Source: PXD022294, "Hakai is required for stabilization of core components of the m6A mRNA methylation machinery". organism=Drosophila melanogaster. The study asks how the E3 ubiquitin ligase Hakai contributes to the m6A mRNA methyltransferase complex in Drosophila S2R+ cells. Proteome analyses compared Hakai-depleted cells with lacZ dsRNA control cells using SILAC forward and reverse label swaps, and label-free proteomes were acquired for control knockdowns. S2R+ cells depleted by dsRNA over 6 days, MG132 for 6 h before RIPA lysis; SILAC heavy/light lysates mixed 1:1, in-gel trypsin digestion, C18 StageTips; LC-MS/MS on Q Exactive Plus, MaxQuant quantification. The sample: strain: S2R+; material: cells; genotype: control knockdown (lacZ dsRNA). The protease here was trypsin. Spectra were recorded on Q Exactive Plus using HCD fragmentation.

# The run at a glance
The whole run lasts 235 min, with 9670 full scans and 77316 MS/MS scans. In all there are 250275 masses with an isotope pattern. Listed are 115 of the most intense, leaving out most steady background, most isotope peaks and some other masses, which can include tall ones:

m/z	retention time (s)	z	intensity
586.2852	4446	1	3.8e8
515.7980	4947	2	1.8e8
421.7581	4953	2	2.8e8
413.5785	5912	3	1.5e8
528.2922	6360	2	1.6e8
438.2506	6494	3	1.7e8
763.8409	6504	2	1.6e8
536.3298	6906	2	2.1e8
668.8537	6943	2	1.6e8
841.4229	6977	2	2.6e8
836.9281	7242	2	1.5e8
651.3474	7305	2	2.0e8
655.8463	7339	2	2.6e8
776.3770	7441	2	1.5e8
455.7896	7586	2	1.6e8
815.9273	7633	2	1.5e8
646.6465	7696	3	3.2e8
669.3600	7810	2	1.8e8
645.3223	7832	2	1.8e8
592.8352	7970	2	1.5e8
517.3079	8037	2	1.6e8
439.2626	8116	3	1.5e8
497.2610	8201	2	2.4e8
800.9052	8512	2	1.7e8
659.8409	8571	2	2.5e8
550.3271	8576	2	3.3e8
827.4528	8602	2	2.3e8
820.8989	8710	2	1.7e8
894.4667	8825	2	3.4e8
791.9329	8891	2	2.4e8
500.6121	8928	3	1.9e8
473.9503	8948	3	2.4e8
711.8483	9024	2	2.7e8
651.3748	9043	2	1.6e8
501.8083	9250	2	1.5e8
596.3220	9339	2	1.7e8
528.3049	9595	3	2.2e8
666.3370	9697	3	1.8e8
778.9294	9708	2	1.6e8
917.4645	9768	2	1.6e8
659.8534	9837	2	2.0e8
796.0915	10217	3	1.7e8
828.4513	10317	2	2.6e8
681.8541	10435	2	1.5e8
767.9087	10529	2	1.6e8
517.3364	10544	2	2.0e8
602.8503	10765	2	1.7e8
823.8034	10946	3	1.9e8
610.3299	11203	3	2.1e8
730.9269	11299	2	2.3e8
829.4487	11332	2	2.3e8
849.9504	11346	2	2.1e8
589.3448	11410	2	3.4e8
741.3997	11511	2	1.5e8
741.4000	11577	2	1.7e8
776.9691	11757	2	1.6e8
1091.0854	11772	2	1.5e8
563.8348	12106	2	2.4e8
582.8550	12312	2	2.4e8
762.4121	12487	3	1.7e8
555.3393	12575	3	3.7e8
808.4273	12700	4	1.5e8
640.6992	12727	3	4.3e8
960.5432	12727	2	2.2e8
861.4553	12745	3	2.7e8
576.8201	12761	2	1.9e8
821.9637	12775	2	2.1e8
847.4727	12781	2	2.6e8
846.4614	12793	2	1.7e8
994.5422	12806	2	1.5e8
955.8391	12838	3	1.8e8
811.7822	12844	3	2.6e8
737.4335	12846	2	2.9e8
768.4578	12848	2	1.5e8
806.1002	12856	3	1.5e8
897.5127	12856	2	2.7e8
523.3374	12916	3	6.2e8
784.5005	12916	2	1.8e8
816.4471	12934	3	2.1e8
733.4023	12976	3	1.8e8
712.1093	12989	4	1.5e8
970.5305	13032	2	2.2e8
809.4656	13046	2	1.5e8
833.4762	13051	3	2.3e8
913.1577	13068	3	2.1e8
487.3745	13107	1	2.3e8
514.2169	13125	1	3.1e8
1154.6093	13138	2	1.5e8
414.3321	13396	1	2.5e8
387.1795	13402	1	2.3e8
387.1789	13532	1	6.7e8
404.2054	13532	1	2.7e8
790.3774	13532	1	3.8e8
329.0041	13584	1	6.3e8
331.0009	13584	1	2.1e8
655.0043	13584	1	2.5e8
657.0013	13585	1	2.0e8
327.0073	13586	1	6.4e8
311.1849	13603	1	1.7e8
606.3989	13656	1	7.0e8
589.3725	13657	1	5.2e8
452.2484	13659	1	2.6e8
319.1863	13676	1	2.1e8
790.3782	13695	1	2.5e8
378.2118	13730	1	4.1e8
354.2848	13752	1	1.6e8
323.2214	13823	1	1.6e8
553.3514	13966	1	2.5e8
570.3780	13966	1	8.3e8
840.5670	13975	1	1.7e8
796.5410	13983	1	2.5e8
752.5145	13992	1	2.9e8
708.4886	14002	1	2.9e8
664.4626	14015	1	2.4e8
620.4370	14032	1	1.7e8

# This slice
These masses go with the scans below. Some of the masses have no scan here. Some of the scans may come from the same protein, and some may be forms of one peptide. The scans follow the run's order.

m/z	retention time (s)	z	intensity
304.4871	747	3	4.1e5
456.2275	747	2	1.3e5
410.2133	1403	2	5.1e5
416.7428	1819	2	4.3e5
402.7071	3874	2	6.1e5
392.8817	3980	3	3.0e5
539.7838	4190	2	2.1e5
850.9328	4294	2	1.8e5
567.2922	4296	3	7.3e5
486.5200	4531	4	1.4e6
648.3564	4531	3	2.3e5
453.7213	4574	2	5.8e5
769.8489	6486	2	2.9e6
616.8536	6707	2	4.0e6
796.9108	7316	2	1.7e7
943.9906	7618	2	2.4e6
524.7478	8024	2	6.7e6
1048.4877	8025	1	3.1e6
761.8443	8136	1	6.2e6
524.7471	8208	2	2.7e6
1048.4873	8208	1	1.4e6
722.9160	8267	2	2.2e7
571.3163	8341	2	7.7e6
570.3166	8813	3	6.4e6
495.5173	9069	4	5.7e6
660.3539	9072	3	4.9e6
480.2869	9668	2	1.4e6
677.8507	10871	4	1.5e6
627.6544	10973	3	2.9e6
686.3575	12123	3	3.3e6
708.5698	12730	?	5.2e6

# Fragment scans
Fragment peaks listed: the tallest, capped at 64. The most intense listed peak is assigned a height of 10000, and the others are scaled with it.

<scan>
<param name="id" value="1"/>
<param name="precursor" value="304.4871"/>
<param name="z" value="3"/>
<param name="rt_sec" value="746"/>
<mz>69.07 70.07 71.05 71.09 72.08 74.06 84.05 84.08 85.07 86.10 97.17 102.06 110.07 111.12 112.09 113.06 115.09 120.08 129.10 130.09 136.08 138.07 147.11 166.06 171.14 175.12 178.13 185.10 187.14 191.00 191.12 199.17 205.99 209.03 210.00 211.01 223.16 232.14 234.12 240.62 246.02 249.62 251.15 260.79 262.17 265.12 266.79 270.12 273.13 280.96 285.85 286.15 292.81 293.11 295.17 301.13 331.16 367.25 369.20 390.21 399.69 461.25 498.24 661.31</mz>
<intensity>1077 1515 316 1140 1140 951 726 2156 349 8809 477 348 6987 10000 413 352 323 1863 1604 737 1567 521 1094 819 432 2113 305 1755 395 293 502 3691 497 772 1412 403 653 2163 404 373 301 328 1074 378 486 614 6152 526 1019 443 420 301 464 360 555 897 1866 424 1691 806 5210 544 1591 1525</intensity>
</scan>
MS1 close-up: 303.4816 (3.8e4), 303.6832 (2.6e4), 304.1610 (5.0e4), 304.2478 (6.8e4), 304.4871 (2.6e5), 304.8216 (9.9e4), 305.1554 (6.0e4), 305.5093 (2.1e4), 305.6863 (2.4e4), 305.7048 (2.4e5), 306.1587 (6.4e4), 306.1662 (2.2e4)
Rank 1: LHYEHGR (very strong, 99%)
From: Phagocyte signaling-impaired protein (psidin, Q9VDQ7)
Fragment annotation: 84.05 E-H2O immonium | 86.10 L/I immonium | 102.06 E immonium | 110.07 H immonium | 112.09 R-NH3 immonium | 136.08 Y immonium | 175.12 y1 | 185.10 y3++ | 223.16 a2 | 232.14 y2 | 240.62 y4-H2O++ | 249.62 y4++ | 251.15 b2 | 265.12 int(YE-CO) | 266.79 y6+++ | 273.13 int(HY-CO) | 293.11 int(YE) | 301.13 int(HY) | 331.16 y5++ | 369.20 y3 | 399.69 y6++ | 498.24 y4 | 661.31 y5

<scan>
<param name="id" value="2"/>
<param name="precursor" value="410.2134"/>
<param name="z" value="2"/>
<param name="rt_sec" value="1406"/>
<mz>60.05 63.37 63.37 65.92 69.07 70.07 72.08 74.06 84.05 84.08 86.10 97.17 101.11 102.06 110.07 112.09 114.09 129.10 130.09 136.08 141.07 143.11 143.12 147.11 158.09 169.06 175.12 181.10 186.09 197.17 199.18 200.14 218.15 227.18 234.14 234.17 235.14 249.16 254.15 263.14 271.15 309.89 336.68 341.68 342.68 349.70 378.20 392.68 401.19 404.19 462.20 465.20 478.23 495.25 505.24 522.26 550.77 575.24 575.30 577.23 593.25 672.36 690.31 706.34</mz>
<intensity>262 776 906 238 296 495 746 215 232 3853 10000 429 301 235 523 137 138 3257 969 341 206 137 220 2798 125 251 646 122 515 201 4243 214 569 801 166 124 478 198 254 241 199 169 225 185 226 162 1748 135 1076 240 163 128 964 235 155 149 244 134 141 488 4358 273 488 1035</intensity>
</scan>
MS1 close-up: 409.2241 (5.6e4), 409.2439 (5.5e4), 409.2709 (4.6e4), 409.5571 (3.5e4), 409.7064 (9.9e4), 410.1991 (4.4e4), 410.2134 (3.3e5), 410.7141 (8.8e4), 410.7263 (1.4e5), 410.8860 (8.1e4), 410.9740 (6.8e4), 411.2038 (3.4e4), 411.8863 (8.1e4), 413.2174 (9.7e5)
Rank 1: IIDSSER (strong, 95%)
From: Phagocyte signaling-impaired protein (psidin, Q9VDQ7)
Fragment annotation: 60.05 S immonium | 84.05 E-H2O immonium | 86.10 L/I immonium | 102.06 E immonium | 112.09 R-NH3 immonium | 158.09 y1-NH3 | 175.12 y1 | 199.18 a2 | 227.18 b2 | 478.23 y4 | 575.24 y5-H2O | 593.25 y5 | 706.34 y6

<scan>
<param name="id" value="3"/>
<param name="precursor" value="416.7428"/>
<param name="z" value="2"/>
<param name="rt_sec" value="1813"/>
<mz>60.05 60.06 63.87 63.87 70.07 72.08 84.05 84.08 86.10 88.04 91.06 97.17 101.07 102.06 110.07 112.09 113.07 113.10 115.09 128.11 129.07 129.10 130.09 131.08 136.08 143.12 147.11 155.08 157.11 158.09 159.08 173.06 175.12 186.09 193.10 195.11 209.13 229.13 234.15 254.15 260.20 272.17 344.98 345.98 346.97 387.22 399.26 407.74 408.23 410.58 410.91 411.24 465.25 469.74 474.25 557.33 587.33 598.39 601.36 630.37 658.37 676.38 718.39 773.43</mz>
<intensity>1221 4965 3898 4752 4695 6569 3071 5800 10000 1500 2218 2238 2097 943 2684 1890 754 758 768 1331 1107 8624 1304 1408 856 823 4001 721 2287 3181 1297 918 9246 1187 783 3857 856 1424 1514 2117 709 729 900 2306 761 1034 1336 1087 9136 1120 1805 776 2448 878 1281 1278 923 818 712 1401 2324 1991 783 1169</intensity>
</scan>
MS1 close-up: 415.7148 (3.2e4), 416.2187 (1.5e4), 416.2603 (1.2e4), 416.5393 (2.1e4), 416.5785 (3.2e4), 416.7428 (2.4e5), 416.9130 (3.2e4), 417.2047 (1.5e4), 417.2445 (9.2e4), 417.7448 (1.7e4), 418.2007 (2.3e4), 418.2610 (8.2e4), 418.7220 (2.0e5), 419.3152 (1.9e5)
Rank 1: RGPYLAR (weak, 60%)
From: Phagocyte signaling-impaired protein (psidin, Q9VDQ7), if the peptide is right
Fragment annotation: 70.07 P immonium | 86.10 L/I immonium | 112.09 R-NH3 immonium | 136.08 Y immonium | 157.11 y1-H2O | 158.09 y1-NH3 | 175.12 y1 | 229.13 y2-NH3 | 407.74 parent-H2O++ | 408.23 parent-NH3++ | 474.25 b4 | 587.33 b5 | 630.37 a6 | 658.37 b6 | 676.38 y6

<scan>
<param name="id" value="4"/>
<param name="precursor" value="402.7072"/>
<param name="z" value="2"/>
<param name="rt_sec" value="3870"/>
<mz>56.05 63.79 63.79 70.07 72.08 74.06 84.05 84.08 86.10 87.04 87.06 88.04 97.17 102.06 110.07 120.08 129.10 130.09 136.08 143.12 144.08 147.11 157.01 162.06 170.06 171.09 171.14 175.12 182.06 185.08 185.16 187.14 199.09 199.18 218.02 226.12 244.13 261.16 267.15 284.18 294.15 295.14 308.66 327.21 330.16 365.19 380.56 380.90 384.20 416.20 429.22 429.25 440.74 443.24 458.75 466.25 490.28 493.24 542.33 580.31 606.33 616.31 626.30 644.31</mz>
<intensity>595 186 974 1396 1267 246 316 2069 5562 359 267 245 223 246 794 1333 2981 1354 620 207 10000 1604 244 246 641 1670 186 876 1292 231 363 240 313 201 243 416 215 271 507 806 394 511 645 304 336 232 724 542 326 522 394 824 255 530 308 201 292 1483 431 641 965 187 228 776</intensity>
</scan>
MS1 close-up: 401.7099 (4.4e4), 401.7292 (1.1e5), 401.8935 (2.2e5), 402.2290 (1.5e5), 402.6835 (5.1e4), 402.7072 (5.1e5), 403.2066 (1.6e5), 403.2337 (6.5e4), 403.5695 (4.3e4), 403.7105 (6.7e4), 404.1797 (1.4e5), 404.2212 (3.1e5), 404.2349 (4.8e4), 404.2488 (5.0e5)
Rank 1: no peptide assigned

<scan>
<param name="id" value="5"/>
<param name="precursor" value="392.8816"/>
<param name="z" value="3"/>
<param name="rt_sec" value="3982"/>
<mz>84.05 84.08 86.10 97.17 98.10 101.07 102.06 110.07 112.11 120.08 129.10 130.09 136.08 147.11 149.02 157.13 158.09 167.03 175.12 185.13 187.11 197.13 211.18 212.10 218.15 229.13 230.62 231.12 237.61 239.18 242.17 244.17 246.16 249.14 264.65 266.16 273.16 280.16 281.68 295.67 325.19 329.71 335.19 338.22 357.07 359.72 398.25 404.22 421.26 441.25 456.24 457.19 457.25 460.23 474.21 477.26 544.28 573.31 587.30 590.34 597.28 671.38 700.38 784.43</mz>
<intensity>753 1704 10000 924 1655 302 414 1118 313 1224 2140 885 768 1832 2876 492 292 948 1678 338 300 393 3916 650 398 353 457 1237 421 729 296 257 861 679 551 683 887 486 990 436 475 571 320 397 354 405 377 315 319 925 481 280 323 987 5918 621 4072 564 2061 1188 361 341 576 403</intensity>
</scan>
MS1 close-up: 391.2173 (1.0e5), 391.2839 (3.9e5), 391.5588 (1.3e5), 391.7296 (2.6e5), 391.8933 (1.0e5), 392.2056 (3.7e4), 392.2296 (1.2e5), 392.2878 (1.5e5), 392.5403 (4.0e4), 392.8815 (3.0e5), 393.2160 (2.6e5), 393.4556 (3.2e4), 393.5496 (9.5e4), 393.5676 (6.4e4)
Rank 1: KHPNLLC[Nethylmaleimide]AR (very strong, 99%)
From: Phagocyte signaling-impaired protein (psidin, Q9VDQ7)
Fragment annotation: 84.08 K-NH3 immonium | 86.10 L/I immonium | 110.07 H immonium | 158.09 y1-NH3 | 175.12 y1 | 212.10 int(PN) | 229.13 y2-NH3 | 230.62 b4-NH3++ | 237.61 y3++ | 246.16 y2 | 249.14 b2-NH3 | 266.16 b2 | 295.67 b5++ | 325.19 int(PNL) | 456.24 y7++ | 457.19 y3-NH3 | 460.23 b4-NH3 | 474.21 y3 | 477.26 b4 | 573.31 b5-NH3 | 587.30 y4 | 590.34 b5 | 700.38 y5

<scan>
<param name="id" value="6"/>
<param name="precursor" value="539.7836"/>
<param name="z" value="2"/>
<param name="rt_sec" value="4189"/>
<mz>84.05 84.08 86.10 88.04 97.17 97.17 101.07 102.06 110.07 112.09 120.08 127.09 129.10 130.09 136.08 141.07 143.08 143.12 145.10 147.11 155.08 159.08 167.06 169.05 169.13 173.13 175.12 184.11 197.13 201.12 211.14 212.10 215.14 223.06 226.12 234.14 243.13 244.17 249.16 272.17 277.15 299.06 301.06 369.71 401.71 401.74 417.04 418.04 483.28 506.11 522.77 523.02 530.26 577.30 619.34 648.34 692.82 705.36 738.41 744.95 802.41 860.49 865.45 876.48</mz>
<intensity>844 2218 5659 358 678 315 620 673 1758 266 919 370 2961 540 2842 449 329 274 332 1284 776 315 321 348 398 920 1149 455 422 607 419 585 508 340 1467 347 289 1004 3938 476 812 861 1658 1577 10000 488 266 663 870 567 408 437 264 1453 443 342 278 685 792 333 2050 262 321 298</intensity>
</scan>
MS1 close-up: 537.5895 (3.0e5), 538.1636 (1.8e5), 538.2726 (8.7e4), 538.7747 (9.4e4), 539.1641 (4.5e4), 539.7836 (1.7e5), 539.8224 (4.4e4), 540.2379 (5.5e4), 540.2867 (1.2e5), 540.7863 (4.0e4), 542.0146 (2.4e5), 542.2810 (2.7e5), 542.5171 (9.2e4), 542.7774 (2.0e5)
Rank 1: LYPGAPVSM[Oxidation]K (very strong, 99%)
From: Phagocyte signaling-impaired protein (psidin, Q9VDQ7)
Fragment annotation: 84.08 K-NH3 immonium | 86.10 L/I immonium | 127.09 int(PG-CO) | 129.10 y1-H2O | 130.09 y1-NH3 | 136.08 Y immonium | 147.11 y1 | 155.08 int(PG) | 169.13 int(PV-CO) | 197.13 int(PV) | 226.12 int(PGA) | 249.16 a2 | 277.15 b2 | 369.71 y8-CH4SO++ | 401.71 y8++ | 577.30 y5 | 648.34 y6 | 705.36 y7 | 738.41 y8-CH4SO | 802.41 y8

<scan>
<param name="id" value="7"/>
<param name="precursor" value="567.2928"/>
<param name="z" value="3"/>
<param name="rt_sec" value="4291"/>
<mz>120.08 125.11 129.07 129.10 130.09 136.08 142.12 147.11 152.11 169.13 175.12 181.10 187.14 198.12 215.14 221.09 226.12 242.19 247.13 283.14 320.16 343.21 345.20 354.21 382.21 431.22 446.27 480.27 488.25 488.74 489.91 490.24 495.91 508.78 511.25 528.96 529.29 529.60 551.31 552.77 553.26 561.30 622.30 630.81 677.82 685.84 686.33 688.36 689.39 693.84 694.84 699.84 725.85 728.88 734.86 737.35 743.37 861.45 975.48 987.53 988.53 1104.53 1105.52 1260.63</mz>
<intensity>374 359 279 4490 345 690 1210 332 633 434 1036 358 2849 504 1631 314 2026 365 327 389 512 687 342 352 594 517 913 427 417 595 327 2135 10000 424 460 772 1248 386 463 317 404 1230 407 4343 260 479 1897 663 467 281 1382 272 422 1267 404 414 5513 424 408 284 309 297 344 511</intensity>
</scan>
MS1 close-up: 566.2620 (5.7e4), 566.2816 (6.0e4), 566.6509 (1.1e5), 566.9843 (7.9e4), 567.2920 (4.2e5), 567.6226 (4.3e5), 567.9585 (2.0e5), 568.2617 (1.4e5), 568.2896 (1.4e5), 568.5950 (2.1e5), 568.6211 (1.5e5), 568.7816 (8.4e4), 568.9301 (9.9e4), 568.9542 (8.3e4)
Rank 1: LTPQGVENGDKDSLAR (very strong, 99%)
From: Phagocyte signaling-impaired protein (psidin, Q9VDQ7)
Fragment annotation: 175.12 y1 | 187.14 a2 | 198.12 int(PQ-CO) | 215.14 b2 | 226.12 int(PQ) | 283.14 int(PQG) | 345.20 y6++ | 382.21 int(PQGV) | 431.22 y8++ | 446.27 y4 | 488.25 y9++ | 495.91 y14+++ | 511.25 int(PQGVE) | 529.60 y15+++ | 552.77 y10++ | 561.30 y5 | 622.30 y12-NH3++ | 630.81 y12++ | 685.84 y13-H2O++ | 686.33 y13-NH3++ | 689.39 y6 | 694.84 y13++ | 734.86 y14-NH3++ | 743.37 y14++ | 861.45 y8 | 975.48 y9 | 1104.53 y10 | 1260.63 y12

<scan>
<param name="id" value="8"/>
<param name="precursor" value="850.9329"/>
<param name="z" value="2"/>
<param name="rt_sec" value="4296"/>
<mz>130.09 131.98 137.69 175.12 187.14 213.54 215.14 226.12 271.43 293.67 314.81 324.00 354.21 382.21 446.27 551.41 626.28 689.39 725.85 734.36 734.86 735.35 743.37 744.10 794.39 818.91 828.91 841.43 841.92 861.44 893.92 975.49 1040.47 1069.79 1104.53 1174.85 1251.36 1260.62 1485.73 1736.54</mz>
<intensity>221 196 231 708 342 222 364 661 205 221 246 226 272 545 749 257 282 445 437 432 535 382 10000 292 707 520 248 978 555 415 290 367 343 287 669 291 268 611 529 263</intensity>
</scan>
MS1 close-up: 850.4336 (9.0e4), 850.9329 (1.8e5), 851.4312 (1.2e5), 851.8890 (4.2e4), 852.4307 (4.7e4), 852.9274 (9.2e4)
Rank 1: LTPQGVENGDKDSLAR picked at isotope +1 (very strong, 99%)
From: Phagocyte signaling-impaired protein (psidin, Q9VDQ7)
Fragment annotation: 175.12 y1 | 187.14 a2 | 215.14 b2 | 226.12 int(PQ) | 382.21 int(PQGV) | 446.27 y4 | 689.39 y6 | 734.36 y14-H2O++ | 734.86 y14-NH3++ | 743.37 y14++ | 841.43 parent-H2O++ | 841.92 parent-NH3++ | 861.44 y8 | 975.49 y9 | 1104.53 y10 | 1260.62 y12 | 1485.73 y14

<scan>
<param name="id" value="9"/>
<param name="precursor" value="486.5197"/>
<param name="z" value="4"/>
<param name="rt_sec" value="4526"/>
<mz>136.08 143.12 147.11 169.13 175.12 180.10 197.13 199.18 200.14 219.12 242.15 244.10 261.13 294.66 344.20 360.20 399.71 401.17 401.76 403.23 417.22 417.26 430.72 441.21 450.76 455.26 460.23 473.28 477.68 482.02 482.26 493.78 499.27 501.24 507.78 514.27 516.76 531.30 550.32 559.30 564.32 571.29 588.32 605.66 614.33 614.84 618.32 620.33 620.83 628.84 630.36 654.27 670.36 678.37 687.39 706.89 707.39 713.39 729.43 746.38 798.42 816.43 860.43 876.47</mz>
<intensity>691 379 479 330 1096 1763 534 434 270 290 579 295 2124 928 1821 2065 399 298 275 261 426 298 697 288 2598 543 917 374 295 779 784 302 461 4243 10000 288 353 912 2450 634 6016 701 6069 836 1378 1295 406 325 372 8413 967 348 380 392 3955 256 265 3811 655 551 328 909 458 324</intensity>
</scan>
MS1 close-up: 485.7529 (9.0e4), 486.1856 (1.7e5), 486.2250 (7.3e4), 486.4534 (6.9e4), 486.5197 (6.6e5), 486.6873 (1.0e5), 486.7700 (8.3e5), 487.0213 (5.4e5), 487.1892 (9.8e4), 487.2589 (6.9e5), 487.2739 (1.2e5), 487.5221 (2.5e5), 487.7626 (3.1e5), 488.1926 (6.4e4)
Rank 1: RLRPVYDNLEVGNNRK (very strong, 99%)
From: Phagocyte signaling-impaired protein (psidin, Q9VDQ7)
Fragment annotation: 136.08 Y immonium | 147.11 y1 | 169.13 int(PV-CO) | 175.12 b4+++ | 197.13 int(PV) | 294.66 y5++ | 344.20 y6++ | 399.71 y7-H2O++ | 417.26 y3 | 450.76 b7++ | 482.02 parent-H2O++++ | 482.26 parent-NH3++++ | 499.27 b8-NH3++ | 507.78 b8++ | 514.27 y4-NH3 | 531.30 y4 | 564.32 b9++ | 571.29 y5-NH3 | 588.32 y5 | 620.33 b10-NH3++ | 620.83 b10-NH3++ isotope | 628.84 b10++ | 670.36 y6-NH3 | 678.37 b11++ | 687.39 y6 | 706.89 b12++ | 707.39 b12++ isotope | 798.42 y7-H2O | 816.43 y7
Probably mixed in: IM[Oxidation]VIPNDR, 2+, precursor 487.26. Ions: 261.13 b2 | 360.20 b3 | 473.28 b4 | 501.24 y4 | 614.33 y5 | 713.39 y6 | 860.43 y7

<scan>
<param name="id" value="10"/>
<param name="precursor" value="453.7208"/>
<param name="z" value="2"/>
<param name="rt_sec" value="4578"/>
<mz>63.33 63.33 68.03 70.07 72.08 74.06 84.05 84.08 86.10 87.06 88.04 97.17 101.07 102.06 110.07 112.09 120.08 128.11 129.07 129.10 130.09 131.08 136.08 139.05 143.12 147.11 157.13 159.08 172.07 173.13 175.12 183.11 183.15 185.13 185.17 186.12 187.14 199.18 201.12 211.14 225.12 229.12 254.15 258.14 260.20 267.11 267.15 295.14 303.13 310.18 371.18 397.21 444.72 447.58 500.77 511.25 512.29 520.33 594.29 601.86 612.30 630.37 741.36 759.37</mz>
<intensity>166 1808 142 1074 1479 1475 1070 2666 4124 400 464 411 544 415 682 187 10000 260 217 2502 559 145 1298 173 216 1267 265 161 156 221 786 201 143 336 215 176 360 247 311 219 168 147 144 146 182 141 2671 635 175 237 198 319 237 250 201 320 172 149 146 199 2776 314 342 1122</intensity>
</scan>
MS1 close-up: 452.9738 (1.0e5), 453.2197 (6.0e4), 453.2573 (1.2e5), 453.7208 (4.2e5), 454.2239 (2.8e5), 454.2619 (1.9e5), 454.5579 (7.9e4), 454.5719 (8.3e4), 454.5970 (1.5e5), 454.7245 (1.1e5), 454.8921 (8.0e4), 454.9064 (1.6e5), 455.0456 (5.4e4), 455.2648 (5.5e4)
Rank 1: FFTNSYK (very strong, 99%)
From: Phagocyte signaling-impaired protein (psidin, Q9VDQ7)
Fragment annotation: 74.06 T immonium | 84.08 K-NH3 immonium | 87.06 N immonium | 120.08 F immonium | 129.10 y1-H2O | 130.09 y1-NH3 | 136.08 Y immonium | 147.11 y1 | 267.15 a2 | 295.14 b2 | 303.13 int(TNS) | 310.18 y2 | 371.18 y6-H2O++ | 397.21 y3 | 444.72 parent-H2O++ | 511.25 y4 | 594.29 y5-H2O | 612.30 y5 | 741.36 y6-H2O | 759.37 y6

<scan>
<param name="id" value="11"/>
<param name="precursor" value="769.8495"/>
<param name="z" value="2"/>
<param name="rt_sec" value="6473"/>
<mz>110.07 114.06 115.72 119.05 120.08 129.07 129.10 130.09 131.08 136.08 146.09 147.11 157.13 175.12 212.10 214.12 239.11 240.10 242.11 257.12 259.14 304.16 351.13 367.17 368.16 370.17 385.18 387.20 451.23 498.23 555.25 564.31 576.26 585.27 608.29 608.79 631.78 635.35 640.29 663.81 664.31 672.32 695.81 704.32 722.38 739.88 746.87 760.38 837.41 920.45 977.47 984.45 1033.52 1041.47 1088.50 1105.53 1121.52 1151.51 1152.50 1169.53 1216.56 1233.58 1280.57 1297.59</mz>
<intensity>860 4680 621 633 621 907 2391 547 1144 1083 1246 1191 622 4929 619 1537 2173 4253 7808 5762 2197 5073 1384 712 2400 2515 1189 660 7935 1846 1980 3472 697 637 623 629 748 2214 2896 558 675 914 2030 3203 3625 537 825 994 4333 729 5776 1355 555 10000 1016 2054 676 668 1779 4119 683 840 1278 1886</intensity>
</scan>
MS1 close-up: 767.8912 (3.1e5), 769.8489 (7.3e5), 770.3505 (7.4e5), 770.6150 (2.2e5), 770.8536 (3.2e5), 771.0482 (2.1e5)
Rank 1: [Acetyl]-AQQQGM[Oxidation]DSALFER (very strong, 99%)
From: Phagocyte signaling-impaired protein (psidin, Q9VDQ7)
Fragment annotation: 114.06 b1 | 120.08 F immonium | 175.12 y1 | 214.12 a2 | 242.11 b2 | 257.12 int(QQ) | 304.16 y2 | 370.17 b3 | 385.18 int(QQQ) | 451.23 y3 | 498.23 b4 | 555.25 b5 | 564.31 y4 | 576.26 y10-H2O++ | 585.27 y10++ | 635.35 y5 | 640.29 y11-H2O++ | 704.32 y12-H2O++ | 722.38 y6 | 837.41 y7 | 920.45 y8-CH4SO | 977.47 y9-CH4SO | 984.45 y8 | 1041.47 y9 | 1105.53 y10-CH4SO | 1151.51 y10-H2O | 1152.50 y10-NH3 | 1169.53 y10 | 1233.58 y11-CH4SO | 1280.57 y11-NH3 | 1297.59 y11

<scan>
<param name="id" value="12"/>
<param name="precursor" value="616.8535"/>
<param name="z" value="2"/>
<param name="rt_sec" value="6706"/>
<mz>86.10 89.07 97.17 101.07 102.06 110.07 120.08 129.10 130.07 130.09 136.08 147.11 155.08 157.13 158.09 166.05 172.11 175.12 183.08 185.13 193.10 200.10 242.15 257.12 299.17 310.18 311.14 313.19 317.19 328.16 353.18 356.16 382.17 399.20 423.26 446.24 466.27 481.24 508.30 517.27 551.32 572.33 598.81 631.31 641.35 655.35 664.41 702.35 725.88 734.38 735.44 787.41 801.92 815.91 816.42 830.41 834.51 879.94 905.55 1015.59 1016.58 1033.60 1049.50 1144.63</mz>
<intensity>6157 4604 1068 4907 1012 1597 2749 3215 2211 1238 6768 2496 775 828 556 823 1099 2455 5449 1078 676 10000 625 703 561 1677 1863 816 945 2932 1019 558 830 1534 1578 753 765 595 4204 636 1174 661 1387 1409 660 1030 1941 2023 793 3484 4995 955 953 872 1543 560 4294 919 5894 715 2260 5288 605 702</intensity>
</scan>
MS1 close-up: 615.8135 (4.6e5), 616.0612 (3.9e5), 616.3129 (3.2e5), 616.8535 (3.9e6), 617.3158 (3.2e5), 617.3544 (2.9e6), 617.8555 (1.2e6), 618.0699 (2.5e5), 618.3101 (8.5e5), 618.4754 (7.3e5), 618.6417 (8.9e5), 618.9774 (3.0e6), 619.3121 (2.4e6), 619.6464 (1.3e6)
Rank 1: AQQAVALQLYK (very strong, 99%)
From: Phagocyte signaling-impaired protein (psidin, Q9VDQ7)
Fragment annotation: 86.10 L/I immonium | 101.07 Q immonium | 129.10 y1-H2O | 130.09 y1-NH3 | 136.08 Y immonium | 147.11 y1 | 157.13 int(AL-CO) | 172.11 a2 | 183.08 b2-NH3 | 185.13 int(AL) | 200.10 b2 | 242.15 int(LQ) | 257.12 int(QQ) | 299.17 int(QAV) | 310.18 y2 | 311.14 b3-NH3 | 313.19 int(ALQ) | 328.16 b3 | 382.17 b4-NH3 | 399.20 b4 | 423.26 y3 | 481.24 b5-NH3 | 551.32 y4 | 664.41 y5 | 735.44 y6 | 834.51 y7 | 905.55 y8 | 1016.58 y9-NH3 | 1033.60 y9 | 1144.63 y10-NH3
Probably mixed in: RDEPNDRIISITGYQANAEAAR, 4+, precursor 615.81. Ions: 175.12 y1 | 317.19 y3 | 446.24 y4 | 517.27 y5 | 631.31 y6 | 702.35 y7 | 830.41 y8

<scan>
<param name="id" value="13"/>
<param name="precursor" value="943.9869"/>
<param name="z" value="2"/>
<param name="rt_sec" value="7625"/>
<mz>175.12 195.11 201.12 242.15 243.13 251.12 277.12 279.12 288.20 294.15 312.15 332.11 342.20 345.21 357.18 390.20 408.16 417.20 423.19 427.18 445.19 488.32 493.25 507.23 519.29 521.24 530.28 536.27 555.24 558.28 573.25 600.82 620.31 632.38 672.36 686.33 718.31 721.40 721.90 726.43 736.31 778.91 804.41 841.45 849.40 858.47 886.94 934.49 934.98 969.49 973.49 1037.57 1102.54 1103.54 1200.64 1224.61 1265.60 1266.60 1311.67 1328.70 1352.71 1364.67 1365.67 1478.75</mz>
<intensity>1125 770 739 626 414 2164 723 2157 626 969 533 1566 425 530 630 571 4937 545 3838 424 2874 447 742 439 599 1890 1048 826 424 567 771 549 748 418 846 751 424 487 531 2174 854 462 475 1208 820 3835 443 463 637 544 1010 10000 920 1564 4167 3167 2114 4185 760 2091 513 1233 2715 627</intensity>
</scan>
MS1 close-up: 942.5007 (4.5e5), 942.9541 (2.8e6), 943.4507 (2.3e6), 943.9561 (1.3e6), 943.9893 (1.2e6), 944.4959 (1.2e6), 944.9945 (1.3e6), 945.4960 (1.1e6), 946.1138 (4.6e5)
Rank 1: unknown

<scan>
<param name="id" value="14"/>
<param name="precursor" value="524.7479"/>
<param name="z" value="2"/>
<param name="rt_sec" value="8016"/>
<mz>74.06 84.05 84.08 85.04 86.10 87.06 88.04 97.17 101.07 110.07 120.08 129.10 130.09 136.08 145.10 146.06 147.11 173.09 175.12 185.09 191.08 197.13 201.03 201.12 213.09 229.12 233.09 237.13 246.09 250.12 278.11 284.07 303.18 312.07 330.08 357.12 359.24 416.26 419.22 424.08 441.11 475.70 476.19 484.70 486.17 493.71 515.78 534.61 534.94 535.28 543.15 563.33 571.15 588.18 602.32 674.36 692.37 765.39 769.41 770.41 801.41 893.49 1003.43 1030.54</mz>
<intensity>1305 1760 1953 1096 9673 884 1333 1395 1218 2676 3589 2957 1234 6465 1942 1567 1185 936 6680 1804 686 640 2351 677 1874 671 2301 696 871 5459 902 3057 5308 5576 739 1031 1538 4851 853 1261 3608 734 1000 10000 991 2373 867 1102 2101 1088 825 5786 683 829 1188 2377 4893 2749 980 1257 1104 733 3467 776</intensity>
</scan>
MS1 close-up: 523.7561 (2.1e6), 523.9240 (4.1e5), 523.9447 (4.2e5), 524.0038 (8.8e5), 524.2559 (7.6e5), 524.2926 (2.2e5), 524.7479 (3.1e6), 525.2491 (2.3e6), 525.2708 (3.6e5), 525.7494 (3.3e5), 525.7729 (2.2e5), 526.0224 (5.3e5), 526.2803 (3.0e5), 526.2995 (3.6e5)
Rank 1: C[Nethylmaleimide]QEFLQR (very strong, 99%)
From: Phagocyte signaling-impaired protein (psidin, Q9VDQ7)
Fragment annotation: 84.05 E-H2O immonium | 86.10 L/I immonium | 101.07 Q immonium | 120.08 F immonium | 175.12 y1 | 303.18 y2 | 357.12 b2 | 416.26 y3 | 486.17 b3 | 563.33 y4 | 674.36 y5-H2O | 692.37 y5
Probably mixed in: NYPDPM[Oxidation]EVVHKYGADALR, 4+, precursor 523.50. Ions: 278.11 b2 | 359.24 y3 | 602.32 y6 | 765.39 y7 | 893.49 y8 | 1030.54 y9

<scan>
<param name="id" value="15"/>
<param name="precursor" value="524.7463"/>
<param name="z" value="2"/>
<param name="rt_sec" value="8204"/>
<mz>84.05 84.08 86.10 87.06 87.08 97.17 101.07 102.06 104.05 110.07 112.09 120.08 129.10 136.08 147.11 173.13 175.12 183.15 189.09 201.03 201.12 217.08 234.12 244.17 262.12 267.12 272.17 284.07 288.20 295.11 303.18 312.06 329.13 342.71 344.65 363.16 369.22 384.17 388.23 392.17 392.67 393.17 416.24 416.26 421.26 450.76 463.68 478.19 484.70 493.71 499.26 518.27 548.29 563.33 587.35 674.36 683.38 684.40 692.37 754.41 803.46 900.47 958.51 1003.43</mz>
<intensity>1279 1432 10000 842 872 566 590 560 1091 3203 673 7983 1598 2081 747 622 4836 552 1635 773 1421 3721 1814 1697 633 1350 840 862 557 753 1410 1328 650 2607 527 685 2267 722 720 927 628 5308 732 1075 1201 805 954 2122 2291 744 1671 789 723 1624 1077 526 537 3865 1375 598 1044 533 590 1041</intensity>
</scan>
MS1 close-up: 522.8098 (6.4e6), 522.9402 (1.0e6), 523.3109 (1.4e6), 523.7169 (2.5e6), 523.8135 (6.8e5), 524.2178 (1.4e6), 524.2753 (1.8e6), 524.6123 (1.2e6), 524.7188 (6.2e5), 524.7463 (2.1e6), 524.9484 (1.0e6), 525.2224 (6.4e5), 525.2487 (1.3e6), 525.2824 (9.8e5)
The same precursor as scan 14, but 3 min later. Recurring here: scan 14's y1, y2, y3, y4 and y5.
Rank 1: C[Nethylmaleimide]QEFLQR (very strong, 99%)
From: Phagocyte signaling-impaired protein (psidin, Q9VDQ7)
Fragment annotation: 84.05 E-H2O immonium | 86.10 L/I immonium | 101.07 Q immonium | 102.06 E immonium | 112.09 R-NH3 immonium | 120.08 F immonium | 175.12 y1 | 303.18 y2 | 329.13 a2 | 416.26 y3 | 563.33 y4 | 674.36 y5-H2O | 692.37 y5

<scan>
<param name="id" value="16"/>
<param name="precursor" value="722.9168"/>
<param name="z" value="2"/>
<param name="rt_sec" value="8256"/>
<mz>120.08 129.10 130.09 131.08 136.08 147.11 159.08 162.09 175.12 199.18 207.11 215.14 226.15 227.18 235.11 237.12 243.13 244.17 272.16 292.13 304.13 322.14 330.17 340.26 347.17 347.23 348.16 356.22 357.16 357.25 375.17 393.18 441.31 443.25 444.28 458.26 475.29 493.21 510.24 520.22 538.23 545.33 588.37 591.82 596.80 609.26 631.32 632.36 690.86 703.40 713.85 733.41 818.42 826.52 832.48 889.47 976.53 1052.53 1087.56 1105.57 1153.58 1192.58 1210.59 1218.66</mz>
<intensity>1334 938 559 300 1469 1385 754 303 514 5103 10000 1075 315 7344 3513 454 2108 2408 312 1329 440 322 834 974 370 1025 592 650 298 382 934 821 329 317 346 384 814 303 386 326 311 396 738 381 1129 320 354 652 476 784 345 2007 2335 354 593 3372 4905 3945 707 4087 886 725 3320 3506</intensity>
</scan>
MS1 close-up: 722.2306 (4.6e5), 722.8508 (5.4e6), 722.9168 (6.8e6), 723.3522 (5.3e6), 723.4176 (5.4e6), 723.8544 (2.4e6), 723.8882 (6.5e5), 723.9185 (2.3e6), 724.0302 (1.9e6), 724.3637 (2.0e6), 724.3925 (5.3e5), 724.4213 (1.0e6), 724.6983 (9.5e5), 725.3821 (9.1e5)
Rank 1: LLLESGVTSTSLPK (very strong, 99%)
From: Phagocyte signaling-impaired protein (psidin, Q9VDQ7)
Fragment annotation: 129.10 y1-H2O | 130.09 y1-NH3 | 147.11 y1 | 199.18 a2 | 226.15 y2-H2O | 227.18 b2 | 244.17 y2 | 330.17 int(LES) | 340.26 b3 | 356.22 int(LLE) | 357.25 y3 | 443.25 int(LLES) | 444.28 y4 | 545.33 y5 | 632.36 y6 | 733.41 y7 | 832.48 y8 | 976.53 y10 | 1087.56 y11-H2O | 1105.57 y11 | 1218.66 y12
Probably mixed in: SFGTYADDLQSIK, 2+, precursor 722.85. Ions: 235.11 b2 | 292.13 b3 | 347.23 y3 | 393.18 b4 | 475.29 y4 | 588.37 y5 | 703.40 y6 | 818.42 y7 | 889.47 y8 | 1052.53 y9 | 1153.58 y10 | 1210.59 y11

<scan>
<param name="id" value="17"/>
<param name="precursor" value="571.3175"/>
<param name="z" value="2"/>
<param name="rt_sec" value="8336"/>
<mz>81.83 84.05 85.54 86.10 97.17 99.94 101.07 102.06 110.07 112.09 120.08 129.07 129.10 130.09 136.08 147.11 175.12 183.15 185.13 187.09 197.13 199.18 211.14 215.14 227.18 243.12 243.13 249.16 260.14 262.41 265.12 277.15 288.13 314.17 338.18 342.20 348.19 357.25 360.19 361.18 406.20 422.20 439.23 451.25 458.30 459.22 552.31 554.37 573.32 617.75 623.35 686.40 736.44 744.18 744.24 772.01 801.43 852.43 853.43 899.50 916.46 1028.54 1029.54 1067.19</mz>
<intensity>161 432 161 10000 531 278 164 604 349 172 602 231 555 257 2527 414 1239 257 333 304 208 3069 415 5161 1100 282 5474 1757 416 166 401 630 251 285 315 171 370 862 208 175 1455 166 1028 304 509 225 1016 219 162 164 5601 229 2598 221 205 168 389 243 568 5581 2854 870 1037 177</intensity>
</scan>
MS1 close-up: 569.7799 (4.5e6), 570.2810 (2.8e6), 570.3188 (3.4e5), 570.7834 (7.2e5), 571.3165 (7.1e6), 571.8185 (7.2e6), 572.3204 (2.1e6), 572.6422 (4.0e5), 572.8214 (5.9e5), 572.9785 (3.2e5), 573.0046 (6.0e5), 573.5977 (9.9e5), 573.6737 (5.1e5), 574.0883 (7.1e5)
Rank 1: LEYIALTYR (very strong, 99%)
From: Phagocyte signaling-impaired protein (psidin, Q9VDQ7)
Fragment annotation: 84.05 E-H2O immonium | 86.10 L/I immonium | 102.06 E immonium | 112.09 R-NH3 immonium | 136.08 Y immonium | 175.12 y1 | 185.13 int(IA) | 215.14 a2 | 243.13 b2 | 249.16 int(YI-CO) | 265.12 int(TY) | 277.15 int(YI) | 338.18 y2 | 348.19 int(YIA) | 406.20 b3 | 422.20 y3-NH3 | 439.23 y3 | 552.31 y4 | 623.35 y5 | 736.44 y6 | 899.50 y7 | 1028.54 y8 | 1029.54 y8 isotope

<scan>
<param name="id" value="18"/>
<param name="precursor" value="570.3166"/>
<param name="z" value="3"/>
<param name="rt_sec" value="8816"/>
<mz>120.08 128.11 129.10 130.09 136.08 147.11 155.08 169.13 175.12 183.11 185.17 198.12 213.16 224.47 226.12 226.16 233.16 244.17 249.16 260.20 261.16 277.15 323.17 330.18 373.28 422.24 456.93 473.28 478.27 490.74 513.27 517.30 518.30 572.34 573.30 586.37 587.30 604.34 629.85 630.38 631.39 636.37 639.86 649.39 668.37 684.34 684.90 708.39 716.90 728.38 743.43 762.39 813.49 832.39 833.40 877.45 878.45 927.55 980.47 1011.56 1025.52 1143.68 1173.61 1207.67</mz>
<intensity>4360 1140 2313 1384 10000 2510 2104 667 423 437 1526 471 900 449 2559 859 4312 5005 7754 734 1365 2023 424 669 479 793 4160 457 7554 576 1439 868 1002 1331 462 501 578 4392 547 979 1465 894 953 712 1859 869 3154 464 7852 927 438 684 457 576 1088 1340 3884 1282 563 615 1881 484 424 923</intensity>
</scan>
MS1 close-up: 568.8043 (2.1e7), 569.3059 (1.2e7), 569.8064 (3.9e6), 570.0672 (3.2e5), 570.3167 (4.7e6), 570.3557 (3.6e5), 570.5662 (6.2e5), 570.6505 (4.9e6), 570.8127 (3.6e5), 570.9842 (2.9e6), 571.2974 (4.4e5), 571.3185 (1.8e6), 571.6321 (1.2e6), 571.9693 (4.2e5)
Compared with scan 6, the neutral mass is about 630.38 Da heavier. The peaks in common include scan 6's b2 and y1. Moved by the same mass, divided by the ion's charge: scan 6's y5 to 1207.67 (y10 here), y8++ to 716.90 (y13++ here).
Rank 1: LYPGAPVSM[Oxidation]KFELLK (very strong, 99%)
From: Phagocyte signaling-impaired protein (psidin, Q9VDQ7)
Fragment annotation: 120.08 F immonium | 129.10 y1-H2O | 130.09 y1-NH3 | 136.08 Y immonium | 147.11 y1 | 155.08 int(PG) | 226.12 int(PGA) | 249.16 a2 | 260.20 y2 | 277.15 b2 | 323.17 int(PGAP) | 373.28 y3 | 422.24 int(PGAPV) | 478.27 y13+++ | 518.30 int(KFEL) | 572.34 y10-CH4SO++ | 604.34 y10++ | 631.39 y5-H2O | 636.37 y12-CH4SO++ | 639.86 y11++ | 649.39 y5 | 668.37 y12++ | 684.90 y13-CH4SO++ | 716.90 y13++ | 1011.56 y8 | 1143.68 y10-CH4SO | 1207.67 y10

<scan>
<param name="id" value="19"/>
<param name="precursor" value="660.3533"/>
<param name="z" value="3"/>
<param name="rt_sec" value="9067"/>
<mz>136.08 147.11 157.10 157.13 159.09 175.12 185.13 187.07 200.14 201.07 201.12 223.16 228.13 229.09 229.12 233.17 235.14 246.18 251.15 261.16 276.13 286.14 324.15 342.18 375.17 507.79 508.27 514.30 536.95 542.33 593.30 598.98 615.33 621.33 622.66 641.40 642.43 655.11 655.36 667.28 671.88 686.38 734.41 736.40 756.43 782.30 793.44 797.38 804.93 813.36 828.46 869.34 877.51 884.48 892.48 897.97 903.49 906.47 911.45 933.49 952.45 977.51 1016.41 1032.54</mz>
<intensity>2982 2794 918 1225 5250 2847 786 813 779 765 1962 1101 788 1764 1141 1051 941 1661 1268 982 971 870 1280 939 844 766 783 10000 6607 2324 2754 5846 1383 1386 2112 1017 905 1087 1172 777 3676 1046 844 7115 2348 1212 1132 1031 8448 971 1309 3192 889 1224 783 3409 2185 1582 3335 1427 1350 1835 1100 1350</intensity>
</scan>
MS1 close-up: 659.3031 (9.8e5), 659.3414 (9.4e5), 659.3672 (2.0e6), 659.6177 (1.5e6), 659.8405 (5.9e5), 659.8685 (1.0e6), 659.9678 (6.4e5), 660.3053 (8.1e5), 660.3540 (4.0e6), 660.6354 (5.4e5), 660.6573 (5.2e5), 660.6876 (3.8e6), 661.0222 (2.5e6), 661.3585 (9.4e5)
Rank 1: IAWHELSDNRDLGAIIR (very strong, 99%)
From: Phagocyte signaling-impaired protein (psidin, Q9VDQ7)
Fragment annotation: 157.13 a2 | 159.09 W immonium | 175.12 y1 | 185.13 b2 | 286.14 int(DLG) | 508.27 b4 | 514.30 y9++ | 536.95 y14+++ | 598.98 y15+++ | 615.33 y11++ | 622.66 y16+++ | 642.43 y6 | 671.88 y12++ | 736.40 y13++ | 804.93 y14++ | 897.97 y15++ | 933.49 y16++ | 952.45 b8
Probably mixed in: KLSEYINNFSDEYC[Nethylmaleimide]K, 3+, precursor 659.97. Ions: 147.11 y1 | 375.17 y2 | 621.33 b5 | 667.28 y4 | 734.41 b6 | 782.30 y5 | 869.34 y6 | 1016.41 y7

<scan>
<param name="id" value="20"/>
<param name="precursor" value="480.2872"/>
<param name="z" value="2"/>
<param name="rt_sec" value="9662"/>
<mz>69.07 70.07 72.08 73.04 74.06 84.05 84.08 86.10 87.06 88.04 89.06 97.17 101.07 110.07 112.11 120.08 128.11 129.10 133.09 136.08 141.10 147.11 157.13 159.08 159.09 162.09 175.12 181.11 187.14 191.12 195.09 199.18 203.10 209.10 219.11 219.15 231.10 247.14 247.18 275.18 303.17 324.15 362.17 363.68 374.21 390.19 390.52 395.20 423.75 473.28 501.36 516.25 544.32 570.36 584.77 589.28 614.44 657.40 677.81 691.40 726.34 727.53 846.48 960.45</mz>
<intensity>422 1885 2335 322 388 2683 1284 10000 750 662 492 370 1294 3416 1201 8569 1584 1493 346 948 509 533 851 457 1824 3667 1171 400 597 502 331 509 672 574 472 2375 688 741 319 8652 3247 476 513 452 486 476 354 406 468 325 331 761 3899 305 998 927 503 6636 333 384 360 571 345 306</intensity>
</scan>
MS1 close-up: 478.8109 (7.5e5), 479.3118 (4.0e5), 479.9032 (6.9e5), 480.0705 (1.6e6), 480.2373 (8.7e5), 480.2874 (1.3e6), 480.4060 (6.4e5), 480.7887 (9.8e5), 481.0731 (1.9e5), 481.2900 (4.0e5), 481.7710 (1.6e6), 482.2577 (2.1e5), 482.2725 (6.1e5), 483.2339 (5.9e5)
Rank 1: unknown

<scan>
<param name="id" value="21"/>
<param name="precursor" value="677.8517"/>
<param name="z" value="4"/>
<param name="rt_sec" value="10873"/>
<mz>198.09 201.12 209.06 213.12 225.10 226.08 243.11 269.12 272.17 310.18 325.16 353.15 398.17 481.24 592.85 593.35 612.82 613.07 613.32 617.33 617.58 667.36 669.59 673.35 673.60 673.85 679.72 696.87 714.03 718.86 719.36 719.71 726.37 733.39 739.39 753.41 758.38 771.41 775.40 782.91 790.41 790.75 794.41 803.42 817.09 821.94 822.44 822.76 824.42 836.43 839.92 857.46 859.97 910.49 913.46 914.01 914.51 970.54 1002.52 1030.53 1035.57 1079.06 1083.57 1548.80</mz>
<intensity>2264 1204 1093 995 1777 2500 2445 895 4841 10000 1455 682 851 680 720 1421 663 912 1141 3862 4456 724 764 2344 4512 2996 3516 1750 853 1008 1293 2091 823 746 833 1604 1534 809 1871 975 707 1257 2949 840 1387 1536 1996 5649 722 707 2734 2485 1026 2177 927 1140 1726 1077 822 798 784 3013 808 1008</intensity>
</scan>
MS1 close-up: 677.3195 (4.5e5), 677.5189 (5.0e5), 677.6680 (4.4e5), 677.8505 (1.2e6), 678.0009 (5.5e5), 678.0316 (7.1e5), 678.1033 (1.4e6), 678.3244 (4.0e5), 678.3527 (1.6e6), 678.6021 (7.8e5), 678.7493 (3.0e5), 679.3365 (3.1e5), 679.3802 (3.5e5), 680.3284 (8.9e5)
Rank 1: QNPGNEELLAHLFISHVRVEDYK (very strong, 99%)
From: Phagocyte signaling-impaired protein (psidin, Q9VDQ7)
Fragment annotation: 225.10 b2-H2O | 226.08 b2-NH3 | 243.11 b2 | 269.12 int(NPG) | 310.18 y2 | 398.17 int(PGNE) | 617.33 y21++++ | 617.58 y21++++ isotope | 673.35 parent-H2O++++ | 673.60 parent-NH3++++ | 673.85 parent-NH3++++ isotope | 696.87 y11++ | 733.39 y18+++ | 753.41 y12++ | 771.41 y19+++ | 790.41 y20+++ | 790.75 y20+++ isotope | 821.94 y13++ | 822.44 y13++ isotope | 822.76 y21+++ | 857.46 y14++ | 970.54 y16++

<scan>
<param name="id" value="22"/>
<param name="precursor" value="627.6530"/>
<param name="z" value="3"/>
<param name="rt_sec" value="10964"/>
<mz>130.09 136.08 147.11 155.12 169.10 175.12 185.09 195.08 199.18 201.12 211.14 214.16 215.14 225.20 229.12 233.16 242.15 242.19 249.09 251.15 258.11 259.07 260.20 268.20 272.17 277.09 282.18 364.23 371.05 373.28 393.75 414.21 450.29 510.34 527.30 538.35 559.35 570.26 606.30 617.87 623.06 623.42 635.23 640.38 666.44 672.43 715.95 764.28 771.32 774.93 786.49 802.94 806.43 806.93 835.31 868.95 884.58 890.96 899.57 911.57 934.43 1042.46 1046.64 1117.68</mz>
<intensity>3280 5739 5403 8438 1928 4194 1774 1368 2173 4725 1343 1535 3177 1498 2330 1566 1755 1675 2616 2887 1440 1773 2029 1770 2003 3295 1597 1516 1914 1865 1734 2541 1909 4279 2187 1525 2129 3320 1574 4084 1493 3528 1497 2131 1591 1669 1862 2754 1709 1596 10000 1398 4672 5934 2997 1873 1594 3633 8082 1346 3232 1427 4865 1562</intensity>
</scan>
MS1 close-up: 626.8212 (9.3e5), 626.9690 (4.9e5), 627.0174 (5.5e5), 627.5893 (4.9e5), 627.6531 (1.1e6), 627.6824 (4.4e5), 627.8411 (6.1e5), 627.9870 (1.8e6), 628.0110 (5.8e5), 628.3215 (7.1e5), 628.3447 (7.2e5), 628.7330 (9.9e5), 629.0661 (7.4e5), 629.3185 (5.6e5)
Rank 1: M[Oxidation]ETEQEAFLYLHILK (very strong, 99%)
From: Phagocyte signaling-impaired protein (psidin, Q9VDQ7)
Fragment annotation: 130.09 y1-NH3 | 136.08 Y immonium | 147.11 y1 | 242.19 y2-H2O | 249.09 a2 | 251.15 int(LH) | 258.11 int(EQ) | 259.07 b2-H2O | 260.20 y2 | 277.09 b2 | 364.23 int(LHI) | 373.28 y3 | 393.75 y6++ | 414.21 int(YLH) | 450.29 y7++ | 510.34 y4 | 527.30 int(LYLH) | 623.42 y5 | 635.23 b5 | 764.28 b6 | 771.32 b7-CH4SO | 786.49 y6 | 802.94 y13++ | 835.31 b7 | 899.57 y7 | 1046.64 y8 | 1117.68 y9

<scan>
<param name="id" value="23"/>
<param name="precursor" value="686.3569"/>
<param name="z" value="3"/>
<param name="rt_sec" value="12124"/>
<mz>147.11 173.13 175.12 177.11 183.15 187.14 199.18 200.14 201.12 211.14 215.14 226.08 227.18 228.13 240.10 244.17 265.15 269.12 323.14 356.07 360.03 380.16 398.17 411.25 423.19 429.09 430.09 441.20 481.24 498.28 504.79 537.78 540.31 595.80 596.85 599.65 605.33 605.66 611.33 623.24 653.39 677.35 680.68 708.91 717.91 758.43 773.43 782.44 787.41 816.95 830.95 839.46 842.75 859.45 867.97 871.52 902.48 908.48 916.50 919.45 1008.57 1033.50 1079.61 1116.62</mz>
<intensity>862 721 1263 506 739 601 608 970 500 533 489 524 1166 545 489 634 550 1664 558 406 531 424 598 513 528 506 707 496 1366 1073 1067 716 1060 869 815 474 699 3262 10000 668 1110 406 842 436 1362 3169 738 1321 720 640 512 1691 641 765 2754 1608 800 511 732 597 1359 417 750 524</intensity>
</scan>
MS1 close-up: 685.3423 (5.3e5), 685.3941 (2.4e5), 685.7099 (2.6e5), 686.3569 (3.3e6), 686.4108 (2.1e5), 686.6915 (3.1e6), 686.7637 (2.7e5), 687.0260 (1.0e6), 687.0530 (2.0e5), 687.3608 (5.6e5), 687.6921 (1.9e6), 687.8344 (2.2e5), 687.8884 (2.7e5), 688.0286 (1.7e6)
Rank 1: [Gln->pyro-Glu]-QNPGNEELLAHLFISHVR (very strong, 99%)
From: Phagocyte signaling-impaired protein (psidin, Q9VDQ7)
Fragment annotation: 173.13 int(IS-CO) | 175.12 y1 | 199.18 int(LL-CO) | 201.12 int(IS) | 226.08 b2 | 227.18 int(LL) | 269.12 int(NPG) | 323.14 b3 | 380.16 b4 | 398.17 int(PGNE) | 411.25 y3 | 498.28 y4 | 504.79 y8++ | 540.31 y9++ | 596.85 y10++ | 611.33 y16+++ | 623.24 b6 | 653.39 y11++ | 680.68 parent-NH3+++ | 708.91 y12-H2O++ | 717.91 y12++ | 758.43 y6 | 773.43 y13-H2O++ | 782.44 y13++ | 830.95 y14-NH3++ | 839.46 y14++ | 859.45 y15-NH3++ | 867.97 y15++ | 871.52 y7 | 916.50 y16++ | 1008.57 y8 | 1079.61 y9

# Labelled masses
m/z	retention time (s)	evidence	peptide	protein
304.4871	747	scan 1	LHYEHGR	psidin
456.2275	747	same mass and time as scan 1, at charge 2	LHYEHGR	psidin
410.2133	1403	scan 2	IIDSSER	psidin
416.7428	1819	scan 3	RGPYLAR (uncertain)	psidin, if the peptide is right
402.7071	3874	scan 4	unknown	-
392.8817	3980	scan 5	KHPNLLC[Nethylmaleimide]AR	psidin
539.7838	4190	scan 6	LYPGAPVSM[Oxidation]K	psidin
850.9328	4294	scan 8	LTPQGVENGDKDSLAR picked at isotope +1	psidin
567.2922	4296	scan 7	LTPQGVENGDKDSLAR	psidin
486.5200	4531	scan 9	RLRPVYDNLEVGNNRK	psidin
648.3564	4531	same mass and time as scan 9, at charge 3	RLRPVYDNLEVGNNRK	psidin
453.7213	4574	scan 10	FFTNSYK	psidin
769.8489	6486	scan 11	[Acetyl]-AQQQGM[Oxidation]DSALFER	psidin
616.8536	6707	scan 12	AQQAVALQLYK	psidin
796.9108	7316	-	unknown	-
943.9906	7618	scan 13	unknown	-
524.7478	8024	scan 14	C[Nethylmaleimide]QEFLQR	psidin
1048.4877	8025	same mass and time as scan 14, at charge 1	C[Nethylmaleimide]QEFLQR	psidin
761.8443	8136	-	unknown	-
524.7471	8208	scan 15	C[Nethylmaleimide]QEFLQR	psidin
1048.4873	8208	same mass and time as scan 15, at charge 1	C[Nethylmaleimide]QEFLQR	psidin
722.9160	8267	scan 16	LLLESGVTSTSLPK	psidin
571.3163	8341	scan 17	LEYIALTYR	psidin
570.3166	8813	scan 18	LYPGAPVSM[Oxidation]KFELLK	psidin
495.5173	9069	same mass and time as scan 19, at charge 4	IAWHELSDNRDLGAIIR	psidin
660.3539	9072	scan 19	IAWHELSDNRDLGAIIR	psidin
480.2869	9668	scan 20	unknown	-
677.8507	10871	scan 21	QNPGNEELLAHLFISHVRVEDYK	psidin
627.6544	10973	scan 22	M[Oxidation]ETEQEAFLYLHILK	psidin
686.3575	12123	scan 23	[Gln->pyro-Glu]-QNPGNEELLAHLFISHVR	psidin
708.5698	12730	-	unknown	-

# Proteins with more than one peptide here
- Scans 1, 2, 5, 6, 7, 8, 9, 10, 11, 12, 14, 15, 16, 17, 18, 19, 21, 22 and 23: 17 peptides of Phagocyte signaling-impaired protein (psidin, Q9VDQ7). These scans cover residues 2-30, 41-49, 109-142, 193-207, 227-241, 280-309, 379-392, 430-436, 556-562, 565-573 and 634-650 of its 948 residues. Scan 3 may belong here too.